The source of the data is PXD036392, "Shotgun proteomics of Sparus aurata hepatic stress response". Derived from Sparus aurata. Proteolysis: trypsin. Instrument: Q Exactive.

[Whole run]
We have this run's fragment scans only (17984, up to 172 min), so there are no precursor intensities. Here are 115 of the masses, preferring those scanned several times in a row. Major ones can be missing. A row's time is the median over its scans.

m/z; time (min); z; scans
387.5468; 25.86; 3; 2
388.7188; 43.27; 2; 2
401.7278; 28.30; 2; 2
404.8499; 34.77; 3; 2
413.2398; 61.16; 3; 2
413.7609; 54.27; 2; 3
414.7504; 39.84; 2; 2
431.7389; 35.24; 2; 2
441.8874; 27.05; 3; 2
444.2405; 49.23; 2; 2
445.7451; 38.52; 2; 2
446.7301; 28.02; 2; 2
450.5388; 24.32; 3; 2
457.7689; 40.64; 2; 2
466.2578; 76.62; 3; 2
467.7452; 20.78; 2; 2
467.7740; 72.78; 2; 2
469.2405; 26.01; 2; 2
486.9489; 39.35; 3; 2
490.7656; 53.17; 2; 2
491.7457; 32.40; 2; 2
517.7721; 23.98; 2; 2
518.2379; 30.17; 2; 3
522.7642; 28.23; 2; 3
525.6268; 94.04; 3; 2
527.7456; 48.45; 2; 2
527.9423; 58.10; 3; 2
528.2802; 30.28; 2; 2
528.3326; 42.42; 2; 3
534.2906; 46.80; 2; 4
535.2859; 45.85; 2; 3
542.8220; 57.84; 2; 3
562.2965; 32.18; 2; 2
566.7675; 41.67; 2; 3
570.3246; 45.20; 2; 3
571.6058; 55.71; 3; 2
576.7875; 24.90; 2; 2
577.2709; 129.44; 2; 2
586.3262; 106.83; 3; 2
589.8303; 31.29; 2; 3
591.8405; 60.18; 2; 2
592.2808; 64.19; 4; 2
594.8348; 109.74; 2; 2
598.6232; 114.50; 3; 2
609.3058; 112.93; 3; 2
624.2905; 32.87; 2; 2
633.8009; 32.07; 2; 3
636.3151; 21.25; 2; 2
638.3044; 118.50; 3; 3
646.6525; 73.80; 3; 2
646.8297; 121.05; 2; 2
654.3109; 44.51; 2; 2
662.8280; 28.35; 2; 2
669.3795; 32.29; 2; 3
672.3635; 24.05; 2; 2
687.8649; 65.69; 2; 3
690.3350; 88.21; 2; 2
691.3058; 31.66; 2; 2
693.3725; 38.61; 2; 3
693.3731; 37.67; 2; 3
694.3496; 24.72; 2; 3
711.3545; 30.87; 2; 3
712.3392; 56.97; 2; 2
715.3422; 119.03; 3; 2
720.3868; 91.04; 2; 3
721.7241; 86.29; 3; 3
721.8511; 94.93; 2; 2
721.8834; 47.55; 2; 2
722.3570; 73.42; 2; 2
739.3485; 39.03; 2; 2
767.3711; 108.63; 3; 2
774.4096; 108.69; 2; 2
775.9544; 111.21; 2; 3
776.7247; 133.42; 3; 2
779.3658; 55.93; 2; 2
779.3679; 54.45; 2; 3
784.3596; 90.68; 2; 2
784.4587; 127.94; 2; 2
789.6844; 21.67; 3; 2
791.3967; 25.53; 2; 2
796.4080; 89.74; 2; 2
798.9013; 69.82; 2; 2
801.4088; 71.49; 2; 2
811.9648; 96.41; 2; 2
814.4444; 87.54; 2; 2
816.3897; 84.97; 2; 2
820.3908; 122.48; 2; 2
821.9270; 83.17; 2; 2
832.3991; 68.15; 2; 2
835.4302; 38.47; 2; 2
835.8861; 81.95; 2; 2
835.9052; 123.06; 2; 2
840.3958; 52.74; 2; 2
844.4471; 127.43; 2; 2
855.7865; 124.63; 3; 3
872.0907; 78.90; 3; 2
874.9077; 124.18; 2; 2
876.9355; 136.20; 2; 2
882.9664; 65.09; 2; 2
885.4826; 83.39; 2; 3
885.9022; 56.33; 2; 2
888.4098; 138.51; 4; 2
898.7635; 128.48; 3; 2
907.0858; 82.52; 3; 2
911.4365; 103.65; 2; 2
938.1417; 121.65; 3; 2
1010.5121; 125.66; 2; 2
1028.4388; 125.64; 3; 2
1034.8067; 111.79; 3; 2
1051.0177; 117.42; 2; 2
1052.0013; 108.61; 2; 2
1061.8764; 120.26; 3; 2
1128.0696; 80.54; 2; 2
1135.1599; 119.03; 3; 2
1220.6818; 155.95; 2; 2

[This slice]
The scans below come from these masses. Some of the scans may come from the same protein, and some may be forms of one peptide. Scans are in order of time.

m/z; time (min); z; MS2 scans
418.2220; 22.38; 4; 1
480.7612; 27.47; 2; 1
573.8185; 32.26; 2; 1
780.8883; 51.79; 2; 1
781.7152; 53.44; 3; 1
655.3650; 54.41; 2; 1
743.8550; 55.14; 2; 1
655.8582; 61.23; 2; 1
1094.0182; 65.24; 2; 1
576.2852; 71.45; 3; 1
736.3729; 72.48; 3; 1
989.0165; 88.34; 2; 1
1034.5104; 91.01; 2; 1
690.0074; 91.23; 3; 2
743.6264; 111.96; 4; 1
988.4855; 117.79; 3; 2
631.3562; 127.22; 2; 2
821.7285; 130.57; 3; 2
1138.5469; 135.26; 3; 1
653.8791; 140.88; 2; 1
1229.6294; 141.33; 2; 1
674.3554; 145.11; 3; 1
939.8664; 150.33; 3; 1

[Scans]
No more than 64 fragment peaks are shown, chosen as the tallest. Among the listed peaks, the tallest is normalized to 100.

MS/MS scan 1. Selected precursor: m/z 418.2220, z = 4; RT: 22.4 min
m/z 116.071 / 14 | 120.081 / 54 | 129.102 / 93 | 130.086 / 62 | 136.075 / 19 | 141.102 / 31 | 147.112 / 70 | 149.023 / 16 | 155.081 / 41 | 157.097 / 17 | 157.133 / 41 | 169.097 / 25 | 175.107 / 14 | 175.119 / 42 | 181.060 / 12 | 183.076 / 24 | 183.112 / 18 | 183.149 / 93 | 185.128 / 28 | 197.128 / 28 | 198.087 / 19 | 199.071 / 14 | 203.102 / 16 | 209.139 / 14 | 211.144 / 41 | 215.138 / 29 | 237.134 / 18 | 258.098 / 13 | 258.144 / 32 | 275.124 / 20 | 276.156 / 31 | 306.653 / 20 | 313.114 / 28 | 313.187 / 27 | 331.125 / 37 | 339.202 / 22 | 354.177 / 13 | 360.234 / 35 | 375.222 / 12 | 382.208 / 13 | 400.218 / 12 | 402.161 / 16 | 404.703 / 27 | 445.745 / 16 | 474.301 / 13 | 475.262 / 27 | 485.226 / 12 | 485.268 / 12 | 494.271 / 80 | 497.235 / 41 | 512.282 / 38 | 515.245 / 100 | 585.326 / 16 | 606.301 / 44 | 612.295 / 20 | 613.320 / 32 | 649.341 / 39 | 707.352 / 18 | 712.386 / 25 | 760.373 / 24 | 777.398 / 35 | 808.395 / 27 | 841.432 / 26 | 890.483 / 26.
Peak assignments:
147.112	y1 +K
276.156	y2 +E
375.222	y3 +V
512.282	y4 +H
649.341	y5 +H
777.398	y6 +Q
890.483	y7 +L
445.745	y7++
494.271	y8++ +P
185.128	b2 +LA
313.187	b3 +Q
400.218	b4 +S
515.245	b5 +D
612.295	b6 +P
129.102	y1-H2O
130.086	y1-NH3
258.144	y2-H2O
760.373	y6-NH3
485.268	y8-H2O++
382.208	b4-H2O
497.235	b5-H2O
157.133	a2
313.114	internal-QSD-H2O
331.125	internal-QSD
339.202	internal-PLQ
402.161	internal-AQSD
613.320	internal-PLQHH
712.386	internal-PLQHHV
Rank 1: LAQSDPAPLQHHVEK
Conf.: 0.99
Alternative assignments: n/a

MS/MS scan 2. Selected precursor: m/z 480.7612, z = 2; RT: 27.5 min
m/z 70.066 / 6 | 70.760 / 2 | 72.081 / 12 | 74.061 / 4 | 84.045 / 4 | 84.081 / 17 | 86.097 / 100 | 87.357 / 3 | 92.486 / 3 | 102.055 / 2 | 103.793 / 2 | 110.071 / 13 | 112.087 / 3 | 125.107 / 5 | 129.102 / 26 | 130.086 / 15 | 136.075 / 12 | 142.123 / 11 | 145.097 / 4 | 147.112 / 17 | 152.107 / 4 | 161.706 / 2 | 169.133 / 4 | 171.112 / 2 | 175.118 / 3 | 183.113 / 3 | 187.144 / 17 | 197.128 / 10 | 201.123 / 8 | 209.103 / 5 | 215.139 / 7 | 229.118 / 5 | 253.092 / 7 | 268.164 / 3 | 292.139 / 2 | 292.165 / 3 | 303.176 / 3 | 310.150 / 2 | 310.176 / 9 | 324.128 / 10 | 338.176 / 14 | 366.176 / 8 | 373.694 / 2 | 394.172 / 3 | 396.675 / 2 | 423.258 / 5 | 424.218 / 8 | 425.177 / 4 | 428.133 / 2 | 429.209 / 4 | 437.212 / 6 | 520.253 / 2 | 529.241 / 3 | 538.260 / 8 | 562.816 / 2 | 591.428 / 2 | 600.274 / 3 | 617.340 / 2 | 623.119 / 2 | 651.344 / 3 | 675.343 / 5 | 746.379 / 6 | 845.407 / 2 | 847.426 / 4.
Peak assignments:
147.112	y1 +K
310.176	y2 +Y
423.258	y3 +I
675.343	y5 +HD
338.176	y5++
746.379	y6 +A
373.694	y6++
847.426	y7 +T
424.218	y7++
215.139	b2 +LT
538.260	b5 +AHD
651.344	b6 +I
129.102	y1-H2O
130.086	y1-NH3
292.165	y2-H2O
197.128	b2-H2O
268.164	b3-H2O
520.253	b5-H2O
187.144	a2
201.123	internal-DI-CO
209.103	internal-AH
229.118	internal-DI
253.092	internal-HD
292.139	internal-TAH-H2O
310.150	internal-TAH
324.128	internal-AHD
366.176	internal-HDI
425.177	internal-TAHD
437.212	internal-AHDI
529.241	internal-HDIY
74.061	imm(T)
84.081	imm(K-NH3)
86.097	imm(L/I)
110.071	imm(H)
136.075	imm(Y)
Rank 1: LTAHDIYK
Conf.: 0.99
Alternative assignments: n/a

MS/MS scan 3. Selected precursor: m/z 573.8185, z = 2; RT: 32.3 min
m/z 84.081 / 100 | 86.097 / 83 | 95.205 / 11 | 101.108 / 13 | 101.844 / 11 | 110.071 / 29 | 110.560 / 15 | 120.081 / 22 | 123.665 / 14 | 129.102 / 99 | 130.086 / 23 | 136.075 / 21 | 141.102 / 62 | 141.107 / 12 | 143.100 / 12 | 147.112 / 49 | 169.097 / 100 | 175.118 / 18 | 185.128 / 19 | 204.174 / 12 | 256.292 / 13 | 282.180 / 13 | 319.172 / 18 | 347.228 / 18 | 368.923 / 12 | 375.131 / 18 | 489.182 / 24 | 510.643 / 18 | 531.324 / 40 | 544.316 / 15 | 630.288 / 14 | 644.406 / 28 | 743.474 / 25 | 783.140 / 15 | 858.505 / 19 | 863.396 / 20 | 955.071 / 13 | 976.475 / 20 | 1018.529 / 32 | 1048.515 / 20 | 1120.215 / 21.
Peak assignments:
175.118	y1 +R
319.172	y3 +SG
531.324	y5 +VI
644.406	y6 +I
743.474	y7 +V
858.505	y8 +D
1018.529	y9 +C[Carbamidomethyl]
101.108	a1
375.131	internal-C[Carbamidomethyl]DV
84.081	imm(K-NH3)
86.097	imm(L/I)
Rank 1: KC[Carbamidomethyl]DVIVISGR
Conf.: 0.99
Alternative assignments: n/a

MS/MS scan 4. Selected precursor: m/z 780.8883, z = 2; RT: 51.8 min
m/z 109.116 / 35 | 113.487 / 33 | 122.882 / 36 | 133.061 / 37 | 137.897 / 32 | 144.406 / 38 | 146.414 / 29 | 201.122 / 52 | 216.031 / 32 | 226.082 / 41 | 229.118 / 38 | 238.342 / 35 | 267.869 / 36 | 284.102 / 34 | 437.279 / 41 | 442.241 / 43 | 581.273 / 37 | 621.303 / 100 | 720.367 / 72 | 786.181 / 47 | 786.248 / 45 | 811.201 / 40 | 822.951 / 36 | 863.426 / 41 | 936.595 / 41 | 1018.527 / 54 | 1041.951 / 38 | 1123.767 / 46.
Peak assignments:
621.303	y6
720.367	y7 +V
1018.527	y11
229.118	b2 +EV
201.122	a2
Rank 1: EVANEGGALVAGC[Carbamidomethyl]VSK
Conf.: 0.90
Alternative assignments: n/a

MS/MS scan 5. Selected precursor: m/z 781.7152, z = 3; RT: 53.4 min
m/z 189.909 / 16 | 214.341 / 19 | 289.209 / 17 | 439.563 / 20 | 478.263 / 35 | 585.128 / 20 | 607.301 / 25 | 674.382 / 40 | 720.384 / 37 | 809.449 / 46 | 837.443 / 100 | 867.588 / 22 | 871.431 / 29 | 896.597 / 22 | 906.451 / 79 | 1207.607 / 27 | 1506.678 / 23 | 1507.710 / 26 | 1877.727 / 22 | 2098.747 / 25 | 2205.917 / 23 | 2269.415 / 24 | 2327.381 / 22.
Peak assignments:
478.263	y4
607.301	y5 +E
720.384	y6 +L
906.451	y8 +GE
1506.678	y14
674.382	b6
837.443	b7 +Y
1207.607	b11
809.449	a7
Rank 1: RLTTTTYPTDGTEGELETTTR
Conf.: 0.90
Alternative assignments: n/a

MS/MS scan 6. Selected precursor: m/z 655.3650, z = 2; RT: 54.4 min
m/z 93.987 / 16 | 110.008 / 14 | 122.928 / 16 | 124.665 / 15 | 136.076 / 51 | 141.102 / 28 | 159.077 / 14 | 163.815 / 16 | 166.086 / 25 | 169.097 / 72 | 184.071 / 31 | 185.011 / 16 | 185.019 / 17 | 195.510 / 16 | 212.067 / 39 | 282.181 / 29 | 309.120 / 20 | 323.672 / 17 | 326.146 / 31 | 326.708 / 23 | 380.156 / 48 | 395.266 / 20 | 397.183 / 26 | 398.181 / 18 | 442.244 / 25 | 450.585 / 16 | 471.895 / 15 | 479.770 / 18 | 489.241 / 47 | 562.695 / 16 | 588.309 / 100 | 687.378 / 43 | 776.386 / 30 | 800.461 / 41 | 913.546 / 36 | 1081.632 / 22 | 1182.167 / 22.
Peak assignments:
489.241	y5
588.309	y6 +V
687.378	y7 +V
800.461	y8 +L
913.546	y9 +I
1081.632	y11 +PA
326.146	b3 +NNP
397.183	b4 +A
212.067	b2-NH3
309.120	b3-NH3
380.156	b4-NH3
141.102	internal-PA-CO
169.097	internal-PA
282.181	internal-PAI
395.266	internal-PAIL
Rank 1: NNPAILVVGNNGK
Conf.: 0.99
Alternative assignments: n/a

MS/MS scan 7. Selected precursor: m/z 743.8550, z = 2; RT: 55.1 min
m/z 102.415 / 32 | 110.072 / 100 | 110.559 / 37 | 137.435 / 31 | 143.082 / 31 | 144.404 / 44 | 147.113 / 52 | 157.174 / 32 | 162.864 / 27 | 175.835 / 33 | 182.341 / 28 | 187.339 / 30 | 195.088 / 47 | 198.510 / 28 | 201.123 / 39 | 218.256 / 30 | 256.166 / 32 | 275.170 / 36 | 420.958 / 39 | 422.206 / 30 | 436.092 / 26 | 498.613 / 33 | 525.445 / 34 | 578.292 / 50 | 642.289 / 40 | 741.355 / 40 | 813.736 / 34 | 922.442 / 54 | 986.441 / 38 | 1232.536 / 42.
Peak assignments:
147.113	y1 +K
422.206	y4 +GM[Oxidation]A
642.289	y6 +GY
741.355	y7 +V
986.441	y10 +GGM
143.082	b2 +AA
256.166	b3 +L
201.123	y2-NH3
578.292	y6-CH4SO
922.442	y10-CH4SO
Rank 1: AALSGTGGMVGYGM[Oxidation]AK
Conf.: 0.90
Alternative assignments: n/a

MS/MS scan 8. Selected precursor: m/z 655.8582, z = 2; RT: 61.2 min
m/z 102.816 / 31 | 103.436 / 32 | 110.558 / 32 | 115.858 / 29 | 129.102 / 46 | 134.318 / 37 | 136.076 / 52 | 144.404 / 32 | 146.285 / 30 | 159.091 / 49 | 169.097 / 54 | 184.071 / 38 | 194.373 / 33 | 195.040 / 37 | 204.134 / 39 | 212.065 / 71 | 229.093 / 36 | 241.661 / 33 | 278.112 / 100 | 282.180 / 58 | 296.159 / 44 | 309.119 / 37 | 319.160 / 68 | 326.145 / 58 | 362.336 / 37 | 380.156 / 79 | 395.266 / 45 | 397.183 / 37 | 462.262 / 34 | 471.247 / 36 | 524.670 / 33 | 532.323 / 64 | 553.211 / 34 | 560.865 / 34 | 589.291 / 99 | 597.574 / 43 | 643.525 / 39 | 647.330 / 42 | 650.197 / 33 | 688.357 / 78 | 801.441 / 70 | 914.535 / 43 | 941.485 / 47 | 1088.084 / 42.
Relative to scan 6, the neutral mass is about 0.99 Da heavier. The peaks in common include scan 6's b3 and b4. Moved by the same mass: that scan's y6 to 589.291, y7 to 688.357, y8 to 801.441, y9 to 914.535.
Peak assignments:
204.134	y2 +GK
319.160	y3 +N[Deamidated]
589.291	y6 +VGN
688.357	y7 +V
801.441	y8 +L
914.535	y9 +I
229.093	b2 +NN
326.145	b3 +P
397.183	b4 +A
129.102	y1-H2O
212.065	b2-NH3
309.119	b3-NH3
380.156	b4-NH3
282.180	internal-PAI
395.266	internal-PAIL
Rank 1: NNPAILVVGNN[Deamidated]GK
Conf.: 0.98
Alternative assignments: n/a

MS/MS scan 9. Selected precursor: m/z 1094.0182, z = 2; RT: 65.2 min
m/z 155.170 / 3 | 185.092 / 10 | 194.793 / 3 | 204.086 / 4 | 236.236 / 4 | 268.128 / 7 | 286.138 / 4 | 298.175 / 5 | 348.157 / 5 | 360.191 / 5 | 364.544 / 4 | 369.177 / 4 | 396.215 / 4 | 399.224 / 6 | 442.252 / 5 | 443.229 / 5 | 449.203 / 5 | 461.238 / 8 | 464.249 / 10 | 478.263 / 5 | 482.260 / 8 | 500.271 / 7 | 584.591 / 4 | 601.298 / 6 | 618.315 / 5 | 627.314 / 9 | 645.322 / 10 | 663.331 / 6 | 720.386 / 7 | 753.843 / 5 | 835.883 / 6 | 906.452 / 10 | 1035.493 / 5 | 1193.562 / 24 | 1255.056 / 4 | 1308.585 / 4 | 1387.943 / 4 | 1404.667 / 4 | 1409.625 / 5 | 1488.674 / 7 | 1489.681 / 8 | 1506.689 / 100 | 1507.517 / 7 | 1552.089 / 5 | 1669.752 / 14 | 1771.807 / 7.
Compared with scan 5, this peptide measures about 156.10 Da lighter. Recurring here: scan 5's y4, y6, y8 and y14.
Peak assignments:
478.263	y4
720.386	y6 +LE
906.452	y8 +GE
1035.493	y9 +E
1193.562	y11 +GT
1308.585	y12 +D
1409.625	y13 +T
1506.689	y14 +P
753.843	y14++
1669.752	y15 +Y
360.191	y3-NH3
461.238	y4-NH3
1488.674	y14-H2O
298.175	b3-H2O
399.224	b4-H2O
500.271	b5-H2O
663.331	b6-H2O
1489.681	y14-H2O 13C
Rank 1: LTTTTYPTDGTEGELETTTR
Conf.: 0.90
Alternative assignments: n/a

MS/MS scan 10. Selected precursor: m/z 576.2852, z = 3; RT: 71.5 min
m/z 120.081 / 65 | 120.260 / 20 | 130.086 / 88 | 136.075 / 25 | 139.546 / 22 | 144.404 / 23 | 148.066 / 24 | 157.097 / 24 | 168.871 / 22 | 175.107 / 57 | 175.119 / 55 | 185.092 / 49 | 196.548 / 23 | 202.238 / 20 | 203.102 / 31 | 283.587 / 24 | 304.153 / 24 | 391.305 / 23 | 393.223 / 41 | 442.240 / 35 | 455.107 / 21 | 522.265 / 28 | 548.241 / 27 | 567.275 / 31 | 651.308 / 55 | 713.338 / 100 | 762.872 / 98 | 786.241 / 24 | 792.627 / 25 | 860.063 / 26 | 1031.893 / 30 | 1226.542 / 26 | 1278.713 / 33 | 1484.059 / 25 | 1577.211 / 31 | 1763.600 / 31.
Peak assignments:
175.119	y1 +R
393.223	y3 +AF
522.265	y4 +E
651.308	y5 +E
713.338	y11++
762.872	y12++ +V
203.102	b2 +TT
185.092	b2-H2O
175.107	a2
548.241	internal-FERD
120.081	imm(F)
Rank 1: TTVFERDQVEEAFR
Conf.: 0.90
Alternative assignments: n/a

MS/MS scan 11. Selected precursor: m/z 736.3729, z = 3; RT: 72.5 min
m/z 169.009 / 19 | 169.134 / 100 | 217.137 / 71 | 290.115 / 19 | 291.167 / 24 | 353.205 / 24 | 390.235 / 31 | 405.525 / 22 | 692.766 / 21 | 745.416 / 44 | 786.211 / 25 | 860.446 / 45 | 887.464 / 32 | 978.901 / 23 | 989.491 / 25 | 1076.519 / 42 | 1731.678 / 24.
Peak assignments:
291.167	y3 +SGK
390.235	y4 +V
745.416	y8
860.446	y9 +N[Deamidated]
989.491	y10 +E
1076.519	y11 +S
217.137	a2
Rank 1: LMPATNKFEVSEN[Deamidated]GNLAVSGK
Conf.: 0.90
Alternative assignments: n/a

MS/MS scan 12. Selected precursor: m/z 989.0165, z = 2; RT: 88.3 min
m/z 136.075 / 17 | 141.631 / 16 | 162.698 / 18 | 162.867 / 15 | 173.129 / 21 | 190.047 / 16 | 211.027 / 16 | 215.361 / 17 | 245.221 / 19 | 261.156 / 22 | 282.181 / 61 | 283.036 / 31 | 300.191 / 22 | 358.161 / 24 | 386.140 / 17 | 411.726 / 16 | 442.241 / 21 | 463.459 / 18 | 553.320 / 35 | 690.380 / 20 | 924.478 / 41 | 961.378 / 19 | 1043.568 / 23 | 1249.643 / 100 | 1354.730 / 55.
Peak assignments:
553.320	y4
690.380	y5 +H
924.478	y7 +SF
1249.643	y10 +PLD
300.191	b3 +VSI
282.181	b3-H2O
358.161	internal-LED
Rank 1: VSILEDAPLDSFHHQIR
Conf.: 0.90
Alternative assignments: n/a

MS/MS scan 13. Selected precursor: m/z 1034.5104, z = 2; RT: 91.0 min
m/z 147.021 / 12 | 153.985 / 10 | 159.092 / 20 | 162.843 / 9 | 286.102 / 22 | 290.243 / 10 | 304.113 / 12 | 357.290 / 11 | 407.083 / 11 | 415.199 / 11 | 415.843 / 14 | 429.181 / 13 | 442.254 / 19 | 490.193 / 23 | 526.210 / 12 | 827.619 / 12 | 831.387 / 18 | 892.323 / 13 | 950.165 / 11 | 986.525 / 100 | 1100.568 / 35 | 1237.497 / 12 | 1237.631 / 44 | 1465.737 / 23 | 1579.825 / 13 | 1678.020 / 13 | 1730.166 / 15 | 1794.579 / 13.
Peak assignments:
986.525	y9
1100.568	y10 +N
1237.631	y11 +H
1465.737	y13 +DI
304.113	b3 +SSE
490.193	b4 +W
831.387	b7 +LDI
286.102	b3-H2O
415.199	internal-WLD
159.092	imm(W)
Rank 1: SSEWLDIHNPATNEVISR
Conf.: 0.90
Alternative assignments: n/a

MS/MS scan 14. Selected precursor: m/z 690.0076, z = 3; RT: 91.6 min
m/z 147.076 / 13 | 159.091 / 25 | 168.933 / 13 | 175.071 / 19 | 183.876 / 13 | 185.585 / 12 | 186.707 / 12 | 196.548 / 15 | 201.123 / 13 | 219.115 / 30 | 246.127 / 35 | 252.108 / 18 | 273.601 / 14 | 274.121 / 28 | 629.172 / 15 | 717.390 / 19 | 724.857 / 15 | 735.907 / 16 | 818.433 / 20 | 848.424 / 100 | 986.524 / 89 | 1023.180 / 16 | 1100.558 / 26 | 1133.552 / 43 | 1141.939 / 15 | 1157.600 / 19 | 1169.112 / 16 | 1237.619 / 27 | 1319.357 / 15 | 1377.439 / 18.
Same neutral mass as scan 13, in a different charge state. The peaks in common include that scan's y9, y10 and y11.
Peak assignments:
717.390	y6
818.433	y7 +T
986.524	y9 +PA
1100.558	y10 +N
1237.619	y11 +H
175.071	b2 +SS
724.857	y13-NH3++
147.076	a2
159.091	imm(W)
Rank 1: SSEWLDIHNPATNEVISR
Conf.: 0.90
Alternative assignments: n/a

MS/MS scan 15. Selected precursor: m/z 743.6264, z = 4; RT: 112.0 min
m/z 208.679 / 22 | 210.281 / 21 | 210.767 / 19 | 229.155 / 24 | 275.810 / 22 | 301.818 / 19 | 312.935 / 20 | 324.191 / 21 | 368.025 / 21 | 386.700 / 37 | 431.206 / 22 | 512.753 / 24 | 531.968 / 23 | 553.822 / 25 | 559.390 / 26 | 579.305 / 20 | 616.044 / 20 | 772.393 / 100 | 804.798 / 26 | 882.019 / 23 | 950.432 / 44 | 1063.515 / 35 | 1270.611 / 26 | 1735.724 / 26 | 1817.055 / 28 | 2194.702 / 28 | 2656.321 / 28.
Peak assignments:
772.393	y7
386.700	y7++
950.432	b10
1063.515	b11 +I
431.206	internal-PFW
Rank 1: GPHLSQTDGGIPFWIHTGNAIPSADQVR
Conf.: 0.60
Alternative assignments: n/a

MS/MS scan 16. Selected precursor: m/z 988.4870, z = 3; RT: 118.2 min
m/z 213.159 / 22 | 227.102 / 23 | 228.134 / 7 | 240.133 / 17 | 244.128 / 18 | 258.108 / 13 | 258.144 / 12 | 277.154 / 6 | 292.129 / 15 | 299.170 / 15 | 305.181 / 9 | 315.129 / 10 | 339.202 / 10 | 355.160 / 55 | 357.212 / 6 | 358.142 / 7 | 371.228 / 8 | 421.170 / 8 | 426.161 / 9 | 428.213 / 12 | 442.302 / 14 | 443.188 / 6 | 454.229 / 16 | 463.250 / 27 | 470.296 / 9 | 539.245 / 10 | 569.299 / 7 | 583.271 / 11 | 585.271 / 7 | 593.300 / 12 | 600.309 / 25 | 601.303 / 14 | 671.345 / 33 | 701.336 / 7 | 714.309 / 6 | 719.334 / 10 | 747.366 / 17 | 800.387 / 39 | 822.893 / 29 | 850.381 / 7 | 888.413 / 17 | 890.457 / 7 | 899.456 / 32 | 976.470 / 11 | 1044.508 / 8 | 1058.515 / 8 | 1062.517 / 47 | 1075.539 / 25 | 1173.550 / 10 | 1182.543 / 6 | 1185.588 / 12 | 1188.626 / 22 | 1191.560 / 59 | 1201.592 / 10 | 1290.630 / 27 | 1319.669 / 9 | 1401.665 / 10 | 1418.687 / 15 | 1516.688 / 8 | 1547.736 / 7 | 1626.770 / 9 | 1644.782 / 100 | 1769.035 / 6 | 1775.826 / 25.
Peak assignments:
305.181	y3 +GTK
463.250	y5 +GT
600.309	y6 +H
671.345	y7 +A
800.387	y8 +E
899.456	y9 +V
1062.517	y10 +Y
1191.560	y11 +E
1290.630	y12 +V
1418.687	y13 +Q
1547.736	y14 +E
1644.782	y15 +P
822.893	y15++
1775.826	y16 +M
888.413	y16++
213.159	b2 +LV
357.212	b4 +GS
470.296	b5 +L
890.457	b8 +YQE
1075.539	b10 +AN
1188.626	b11 +I
1319.669	b12 +M
1044.508	y10-H2O
1173.550	y11-H2O
1401.665	y13-NH3
701.336	y13-NH3++
1626.770	y15-H2O
339.202	b4-H2O
1058.515	b10-NH3
442.302	a5
227.102	internal-PE
228.134	internal-NI
240.133	internal-GSL-H2O
244.128	internal-VGS
258.108	internal-QE
258.144	internal-GSL
277.154	internal-LY
292.129	internal-YQ
299.170	internal-ANI
315.129	internal-EAN
355.160	internal-PEQ
358.142	internal-MPE
421.170	internal-YQE
428.213	internal-EANI
443.188	internal-QEAN
454.229	internal-PEQV
583.271	internal-PEQVE
Rank 1: LVGSLYQEANIMPEQVEYVEAHGTGTK
Conf.: 0.99
Alternative assignments: n/a

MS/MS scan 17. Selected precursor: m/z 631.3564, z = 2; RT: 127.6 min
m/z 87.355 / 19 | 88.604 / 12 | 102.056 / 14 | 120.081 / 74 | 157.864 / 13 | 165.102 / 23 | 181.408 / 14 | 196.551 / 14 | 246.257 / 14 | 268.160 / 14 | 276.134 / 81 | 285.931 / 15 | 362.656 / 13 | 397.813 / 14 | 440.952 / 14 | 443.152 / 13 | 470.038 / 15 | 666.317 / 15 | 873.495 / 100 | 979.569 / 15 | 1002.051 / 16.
Peak assignments: none
Rank 1: no peptide assigned

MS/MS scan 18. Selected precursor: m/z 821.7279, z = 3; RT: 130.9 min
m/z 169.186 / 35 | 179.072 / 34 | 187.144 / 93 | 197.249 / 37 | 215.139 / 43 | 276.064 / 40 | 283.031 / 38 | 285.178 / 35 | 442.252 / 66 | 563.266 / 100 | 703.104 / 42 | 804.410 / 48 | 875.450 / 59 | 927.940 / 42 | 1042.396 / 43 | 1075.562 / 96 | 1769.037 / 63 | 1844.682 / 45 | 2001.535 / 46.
Peak assignments:
563.266	y5
804.410	y7 +QI
875.450	y8 +A
1075.562	y10 +SL
215.139	b2 +TI
187.144	a2
276.064	internal-C[Carbamidomethyl]D
Rank 1: TINPTDGMAIC[Carbamidomethyl]DVSLAQISDVDK
Conf.: 0.60
Alternative assignments: n/a

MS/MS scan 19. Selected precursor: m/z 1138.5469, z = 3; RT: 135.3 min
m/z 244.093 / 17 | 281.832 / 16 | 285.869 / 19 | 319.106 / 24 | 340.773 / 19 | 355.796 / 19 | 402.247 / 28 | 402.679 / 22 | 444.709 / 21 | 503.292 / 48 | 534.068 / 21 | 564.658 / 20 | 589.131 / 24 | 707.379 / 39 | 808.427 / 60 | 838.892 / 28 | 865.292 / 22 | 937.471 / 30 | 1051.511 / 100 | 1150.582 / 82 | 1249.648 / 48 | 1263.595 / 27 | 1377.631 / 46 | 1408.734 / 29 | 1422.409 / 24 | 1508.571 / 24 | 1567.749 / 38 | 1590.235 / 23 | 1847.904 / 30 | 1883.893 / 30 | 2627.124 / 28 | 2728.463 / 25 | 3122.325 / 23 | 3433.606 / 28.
Peak assignments:
402.247	y3 +VQR
503.292	y4 +T
707.379	y6 +GF
937.471	y8 +ET
1051.511	y9 +N
1150.582	y10 +V
1249.648	y11 +V
1567.749	y14 +C[Carbamidomethyl]SA
808.427	b7
1263.595	b10 +YYE
1377.631	b12 +GG
838.892	b15++ +LGE
244.093	internal-NE
319.106	internal-C[Carbamidomethyl]SA
Rank 1: IITVEDHYYEGGLGEAVC[Carbamidomethyl]SAVVNETGFTVQR
Conf.: 0.90
Alternative assignments: n/a

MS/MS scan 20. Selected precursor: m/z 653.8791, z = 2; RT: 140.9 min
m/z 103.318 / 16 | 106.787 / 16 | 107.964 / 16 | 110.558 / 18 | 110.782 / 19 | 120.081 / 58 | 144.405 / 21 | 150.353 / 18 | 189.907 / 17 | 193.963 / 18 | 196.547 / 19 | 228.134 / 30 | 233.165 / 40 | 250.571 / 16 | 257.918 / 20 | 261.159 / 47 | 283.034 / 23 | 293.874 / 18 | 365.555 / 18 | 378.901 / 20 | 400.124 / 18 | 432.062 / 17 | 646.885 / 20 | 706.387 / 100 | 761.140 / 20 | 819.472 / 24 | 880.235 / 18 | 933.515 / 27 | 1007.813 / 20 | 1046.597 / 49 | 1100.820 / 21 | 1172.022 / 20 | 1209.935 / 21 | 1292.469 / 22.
Peak assignments:
706.387	y6
819.472	y7 +L
933.515	y8 +N
1046.597	y9 +L
261.159	b2 +FI
233.165	a2
120.081	imm(F)
Rank 1: FILNLPSFTVR
Conf.: 0.90
Alternative assignments: n/a

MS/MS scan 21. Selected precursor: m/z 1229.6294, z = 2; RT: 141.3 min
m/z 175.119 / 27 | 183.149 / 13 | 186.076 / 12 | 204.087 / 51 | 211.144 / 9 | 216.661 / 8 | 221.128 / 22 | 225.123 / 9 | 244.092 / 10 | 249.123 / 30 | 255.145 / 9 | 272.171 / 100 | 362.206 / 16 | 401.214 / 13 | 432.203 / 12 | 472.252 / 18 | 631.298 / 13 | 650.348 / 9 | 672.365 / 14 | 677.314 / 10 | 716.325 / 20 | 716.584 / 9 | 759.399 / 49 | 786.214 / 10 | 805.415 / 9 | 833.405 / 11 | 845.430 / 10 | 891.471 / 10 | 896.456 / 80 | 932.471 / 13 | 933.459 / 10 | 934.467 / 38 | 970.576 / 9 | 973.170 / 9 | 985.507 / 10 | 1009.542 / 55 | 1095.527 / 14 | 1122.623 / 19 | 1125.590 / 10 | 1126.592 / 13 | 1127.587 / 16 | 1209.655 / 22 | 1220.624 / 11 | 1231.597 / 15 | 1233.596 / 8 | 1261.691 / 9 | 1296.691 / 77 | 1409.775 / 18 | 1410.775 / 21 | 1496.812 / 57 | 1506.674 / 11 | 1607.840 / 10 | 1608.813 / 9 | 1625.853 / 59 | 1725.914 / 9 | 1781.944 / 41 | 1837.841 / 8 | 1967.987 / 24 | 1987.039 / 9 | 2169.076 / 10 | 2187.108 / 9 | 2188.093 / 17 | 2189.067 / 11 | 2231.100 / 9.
Peak assignments:
175.119	y1 +R
272.171	y2 +P
401.214	y3 +E
472.252	y4 +A
672.365	y6 +SL
759.399	y7 +S
896.456	y8 +H
1009.542	y9 +I
1122.623	y10 +I
1209.655	y11 +S
1296.691	y12 +S
1409.775	y13 +I
1496.812	y14 +S
1625.853	y15 +E
1781.944	y17 +GV
891.471	y17++
1967.987	y19 +GE
249.123	b2 +TF
362.206	b3 +L
677.314	b6 +EGE
833.405	b8 +GV
2187.108	b21
255.145	y2-NH3
1607.840	y15-H2O
1608.813	y15-NH3
716.325	b7-H2O
1231.597	b12-H2O
2169.076	b21-H2O
221.128	a2
1220.624	parent-H2O++
244.092	internal-GEG
1410.775	y13 13C
Rank 1: TFLEGEGVESISSIIHSSLAEPR
Conf.: 0.99
Alternative assignments: n/a

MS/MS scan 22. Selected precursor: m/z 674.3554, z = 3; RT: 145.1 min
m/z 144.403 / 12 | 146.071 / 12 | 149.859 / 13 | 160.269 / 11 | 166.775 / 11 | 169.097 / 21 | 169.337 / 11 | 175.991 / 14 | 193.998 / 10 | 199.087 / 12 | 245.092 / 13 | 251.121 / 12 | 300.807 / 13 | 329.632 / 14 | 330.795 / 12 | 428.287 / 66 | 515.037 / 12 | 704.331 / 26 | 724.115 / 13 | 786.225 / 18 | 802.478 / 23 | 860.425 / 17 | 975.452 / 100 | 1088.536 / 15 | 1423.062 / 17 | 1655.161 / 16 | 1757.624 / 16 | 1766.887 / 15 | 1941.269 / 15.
Peak assignments:
428.287	y4
802.478	y7 +FNI
704.331	b6
860.425	b8 +VG
975.452	b9 +D
1088.536	b10 +L
169.097	internal-PA
Rank 1: DGFREVVGDLMFNIPAIK
Conf.: 0.90
Alternative assignments: n/a

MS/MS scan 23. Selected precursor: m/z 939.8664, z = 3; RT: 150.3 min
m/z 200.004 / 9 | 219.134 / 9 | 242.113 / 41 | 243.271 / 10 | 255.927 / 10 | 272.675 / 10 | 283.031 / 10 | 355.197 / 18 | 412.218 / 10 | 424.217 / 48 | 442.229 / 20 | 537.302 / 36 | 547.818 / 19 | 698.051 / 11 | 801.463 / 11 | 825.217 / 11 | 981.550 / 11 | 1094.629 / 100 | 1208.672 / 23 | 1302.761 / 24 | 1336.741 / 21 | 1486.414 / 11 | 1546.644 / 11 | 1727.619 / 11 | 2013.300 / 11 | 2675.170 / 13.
Peak assignments:
801.463	y8
1094.629	y11 +PPV
547.818	y11++
1208.672	y12 +N
1336.741	y13 +Q
242.113	b2 +[Acetyl]-AQ
355.197	b3 +L
442.229	b4 +S
424.217	b4-H2O
537.302	b5-H2O
Rank 1: [Acetyl]-AQLSIVSGSVGLITLQNPPVNALSAAVR
Conf.: 0.90
Alternative assignments: n/a

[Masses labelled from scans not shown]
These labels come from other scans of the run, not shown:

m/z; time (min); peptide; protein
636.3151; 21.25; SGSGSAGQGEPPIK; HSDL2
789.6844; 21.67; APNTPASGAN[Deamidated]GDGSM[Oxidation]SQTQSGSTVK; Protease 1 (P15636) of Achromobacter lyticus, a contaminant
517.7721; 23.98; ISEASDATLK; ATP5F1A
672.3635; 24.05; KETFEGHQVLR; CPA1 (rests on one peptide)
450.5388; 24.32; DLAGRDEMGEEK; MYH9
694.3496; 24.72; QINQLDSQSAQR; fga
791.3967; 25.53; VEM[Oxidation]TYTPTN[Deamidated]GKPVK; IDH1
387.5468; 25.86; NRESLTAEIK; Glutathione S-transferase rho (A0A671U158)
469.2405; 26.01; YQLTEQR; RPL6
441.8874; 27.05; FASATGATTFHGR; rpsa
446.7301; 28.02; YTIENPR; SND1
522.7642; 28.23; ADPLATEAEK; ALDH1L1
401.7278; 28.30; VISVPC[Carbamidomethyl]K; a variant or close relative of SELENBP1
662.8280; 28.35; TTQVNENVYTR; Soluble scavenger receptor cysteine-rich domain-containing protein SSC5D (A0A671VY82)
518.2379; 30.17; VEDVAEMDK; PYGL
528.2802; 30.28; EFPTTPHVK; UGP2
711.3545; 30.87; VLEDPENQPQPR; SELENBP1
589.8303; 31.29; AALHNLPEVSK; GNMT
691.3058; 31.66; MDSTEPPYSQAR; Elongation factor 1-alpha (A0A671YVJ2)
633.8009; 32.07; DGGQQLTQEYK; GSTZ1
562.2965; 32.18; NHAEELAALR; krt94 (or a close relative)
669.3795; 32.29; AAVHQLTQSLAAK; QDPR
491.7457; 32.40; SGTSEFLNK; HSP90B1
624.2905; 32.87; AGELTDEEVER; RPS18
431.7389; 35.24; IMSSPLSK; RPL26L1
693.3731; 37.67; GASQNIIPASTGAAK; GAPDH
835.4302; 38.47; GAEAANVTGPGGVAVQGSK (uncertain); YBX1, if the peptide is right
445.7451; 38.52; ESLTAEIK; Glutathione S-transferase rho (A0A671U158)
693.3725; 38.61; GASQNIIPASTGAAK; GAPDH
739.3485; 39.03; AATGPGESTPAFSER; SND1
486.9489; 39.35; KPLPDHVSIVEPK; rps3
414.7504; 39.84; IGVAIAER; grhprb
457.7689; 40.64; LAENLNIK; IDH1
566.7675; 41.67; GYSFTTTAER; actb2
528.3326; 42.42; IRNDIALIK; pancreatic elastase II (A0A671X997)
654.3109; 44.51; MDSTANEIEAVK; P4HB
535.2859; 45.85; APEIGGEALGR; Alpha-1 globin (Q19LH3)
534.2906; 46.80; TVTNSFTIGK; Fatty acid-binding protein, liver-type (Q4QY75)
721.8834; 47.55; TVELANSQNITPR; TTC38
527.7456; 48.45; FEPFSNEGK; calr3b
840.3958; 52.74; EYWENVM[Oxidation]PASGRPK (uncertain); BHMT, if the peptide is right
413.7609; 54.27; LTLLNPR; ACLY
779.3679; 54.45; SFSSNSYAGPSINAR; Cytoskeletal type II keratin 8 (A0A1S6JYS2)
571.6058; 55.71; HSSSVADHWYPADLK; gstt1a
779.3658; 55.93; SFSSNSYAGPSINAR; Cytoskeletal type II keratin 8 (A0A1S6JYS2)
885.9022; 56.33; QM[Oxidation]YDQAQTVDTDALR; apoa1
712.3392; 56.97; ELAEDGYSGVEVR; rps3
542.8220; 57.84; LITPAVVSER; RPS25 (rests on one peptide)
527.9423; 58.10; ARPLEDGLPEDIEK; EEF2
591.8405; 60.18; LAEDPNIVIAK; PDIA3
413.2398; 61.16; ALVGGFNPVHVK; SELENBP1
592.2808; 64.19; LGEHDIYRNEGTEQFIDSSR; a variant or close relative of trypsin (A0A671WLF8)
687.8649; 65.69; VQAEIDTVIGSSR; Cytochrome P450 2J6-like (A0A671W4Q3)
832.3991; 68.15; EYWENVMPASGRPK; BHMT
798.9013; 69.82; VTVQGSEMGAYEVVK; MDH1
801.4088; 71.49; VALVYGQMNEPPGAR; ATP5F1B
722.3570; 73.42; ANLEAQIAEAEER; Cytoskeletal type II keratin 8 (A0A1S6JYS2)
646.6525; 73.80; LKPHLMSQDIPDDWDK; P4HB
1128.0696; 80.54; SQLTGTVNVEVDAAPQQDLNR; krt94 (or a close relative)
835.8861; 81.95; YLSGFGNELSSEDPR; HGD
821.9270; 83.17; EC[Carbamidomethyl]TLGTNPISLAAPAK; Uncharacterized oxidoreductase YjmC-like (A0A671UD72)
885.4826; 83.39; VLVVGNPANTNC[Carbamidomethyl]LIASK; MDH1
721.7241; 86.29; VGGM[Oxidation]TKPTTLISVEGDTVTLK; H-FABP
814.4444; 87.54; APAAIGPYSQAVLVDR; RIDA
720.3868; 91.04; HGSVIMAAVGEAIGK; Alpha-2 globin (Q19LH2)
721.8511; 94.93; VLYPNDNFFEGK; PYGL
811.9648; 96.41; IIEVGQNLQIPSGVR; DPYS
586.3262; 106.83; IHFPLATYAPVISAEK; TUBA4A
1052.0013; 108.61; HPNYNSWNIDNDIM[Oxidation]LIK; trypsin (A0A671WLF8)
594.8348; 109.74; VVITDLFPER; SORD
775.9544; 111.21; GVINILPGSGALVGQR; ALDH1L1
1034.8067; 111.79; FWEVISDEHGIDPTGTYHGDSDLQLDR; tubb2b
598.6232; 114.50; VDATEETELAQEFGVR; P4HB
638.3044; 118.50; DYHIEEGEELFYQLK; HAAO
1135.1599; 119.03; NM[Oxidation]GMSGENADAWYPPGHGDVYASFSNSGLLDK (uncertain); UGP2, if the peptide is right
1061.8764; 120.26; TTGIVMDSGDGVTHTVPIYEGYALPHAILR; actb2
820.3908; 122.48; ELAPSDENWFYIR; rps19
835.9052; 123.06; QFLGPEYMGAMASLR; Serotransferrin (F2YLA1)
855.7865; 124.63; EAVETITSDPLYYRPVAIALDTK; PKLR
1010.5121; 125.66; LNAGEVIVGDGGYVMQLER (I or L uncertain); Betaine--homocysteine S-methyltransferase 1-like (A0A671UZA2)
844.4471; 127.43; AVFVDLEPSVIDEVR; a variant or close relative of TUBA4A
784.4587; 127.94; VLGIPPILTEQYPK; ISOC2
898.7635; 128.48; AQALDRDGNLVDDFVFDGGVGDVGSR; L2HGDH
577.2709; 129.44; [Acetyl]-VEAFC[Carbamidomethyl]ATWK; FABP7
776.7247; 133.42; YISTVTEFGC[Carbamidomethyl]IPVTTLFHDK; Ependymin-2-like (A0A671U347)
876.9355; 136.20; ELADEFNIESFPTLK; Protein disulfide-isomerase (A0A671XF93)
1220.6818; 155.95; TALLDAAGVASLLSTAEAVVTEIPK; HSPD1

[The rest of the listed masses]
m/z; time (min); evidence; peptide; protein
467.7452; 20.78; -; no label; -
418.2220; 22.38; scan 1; LAQSDPAPLQHHVEK; TKT
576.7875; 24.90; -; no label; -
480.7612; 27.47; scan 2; LTAHDIYK; FASN
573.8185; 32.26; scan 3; KC[Carbamidomethyl]DVIVISGR; HDLBP
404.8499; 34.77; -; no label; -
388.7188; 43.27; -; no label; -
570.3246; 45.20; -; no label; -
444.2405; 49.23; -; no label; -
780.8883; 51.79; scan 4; EVANEGGALVAGC[Carbamidomethyl]VSK; a variant or close relative of Betaine--homocysteine S-methyltransferase 1-like (A0A671UZA2)
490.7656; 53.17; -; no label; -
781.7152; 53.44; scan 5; RLTTTTYPTDGTEGELETTTR; arylamine N-acetyltransferase (A0A671XEL2)
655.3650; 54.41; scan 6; NNPAILVVGNNGK; LMAN1
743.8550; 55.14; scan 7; AALSGTGGMVGYGM[Oxidation]AK; QDPR
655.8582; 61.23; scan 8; NNPAILVVGNN[Deamidated]GK; LMAN1
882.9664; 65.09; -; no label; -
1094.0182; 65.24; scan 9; LTTTTYPTDGTEGELETTTR; arylamine N-acetyltransferase (A0A671XEL2)
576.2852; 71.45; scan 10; TTVFERDQVEEAFR; FASN
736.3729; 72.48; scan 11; LMPATNKFEVSEN[Deamidated]GNLAVSGK; FASN
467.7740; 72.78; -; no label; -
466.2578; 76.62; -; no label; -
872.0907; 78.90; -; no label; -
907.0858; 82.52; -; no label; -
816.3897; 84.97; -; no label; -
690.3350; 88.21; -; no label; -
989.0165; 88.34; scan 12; VSILEDAPLDSFHHQIR; FASN
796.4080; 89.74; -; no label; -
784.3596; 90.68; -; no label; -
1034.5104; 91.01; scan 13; SSEWLDIHNPATNEVISR; ALDH6A1
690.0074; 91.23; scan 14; SSEWLDIHNPATNEVISR; ALDH6A1
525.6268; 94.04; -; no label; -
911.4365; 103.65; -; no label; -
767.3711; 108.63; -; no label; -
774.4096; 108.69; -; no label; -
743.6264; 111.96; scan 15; GPHLSQTDGGIPFWIHTGNAIPSADQVR (uncertain); LMAN1, if the peptide is right
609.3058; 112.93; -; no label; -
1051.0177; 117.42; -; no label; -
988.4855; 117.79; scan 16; LVGSLYQEANIMPEQVEYVEAHGTGTK; FASN
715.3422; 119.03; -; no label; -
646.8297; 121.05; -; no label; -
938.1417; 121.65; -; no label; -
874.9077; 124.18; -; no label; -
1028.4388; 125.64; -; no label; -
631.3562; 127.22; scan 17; no label; -
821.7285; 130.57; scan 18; TINPTDGMAIC[Carbamidomethyl]DVSLAQISDVDK (uncertain); ALDH1L1, if the peptide is right
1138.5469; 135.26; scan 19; IITVEDHYYEGGLGEAVC[Carbamidomethyl]SAVVNETGFTVQR; TKT
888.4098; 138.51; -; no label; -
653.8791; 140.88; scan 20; FILNLPSFTVR; PSMB2
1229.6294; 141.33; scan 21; TFLEGEGVESISSIIHSSLAEPR; FASN
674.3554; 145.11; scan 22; DGFREVVGDLMFNIPAIK; Carboxylic ester hydrolase (A0A671U248)
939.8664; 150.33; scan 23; [Acetyl]-AQLSIVSGSVGLITLQNPPVNALSAAVR; EHHADH

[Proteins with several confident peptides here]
- Scans 1 and 19: 2 peptides of Transketolase (TKT, A0A671VZ43). These scans cover residues 187-201 and 557-587 of its 628 residues.
- Scans 2, 10, 11, 12, 16 and 21: 6 peptides of Fatty acid synthase (FASN, A0A671VHI6). These scans cover residues 272-298, 916-953, 967-974, 1817-1830 and 2465-2487 of its 2493 residues.
- Scans 5 and 9: 2 peptides of arylamine N-acetyltransferase (A0A671XEL2). These scans cover residues 230-250 of its 260 residues.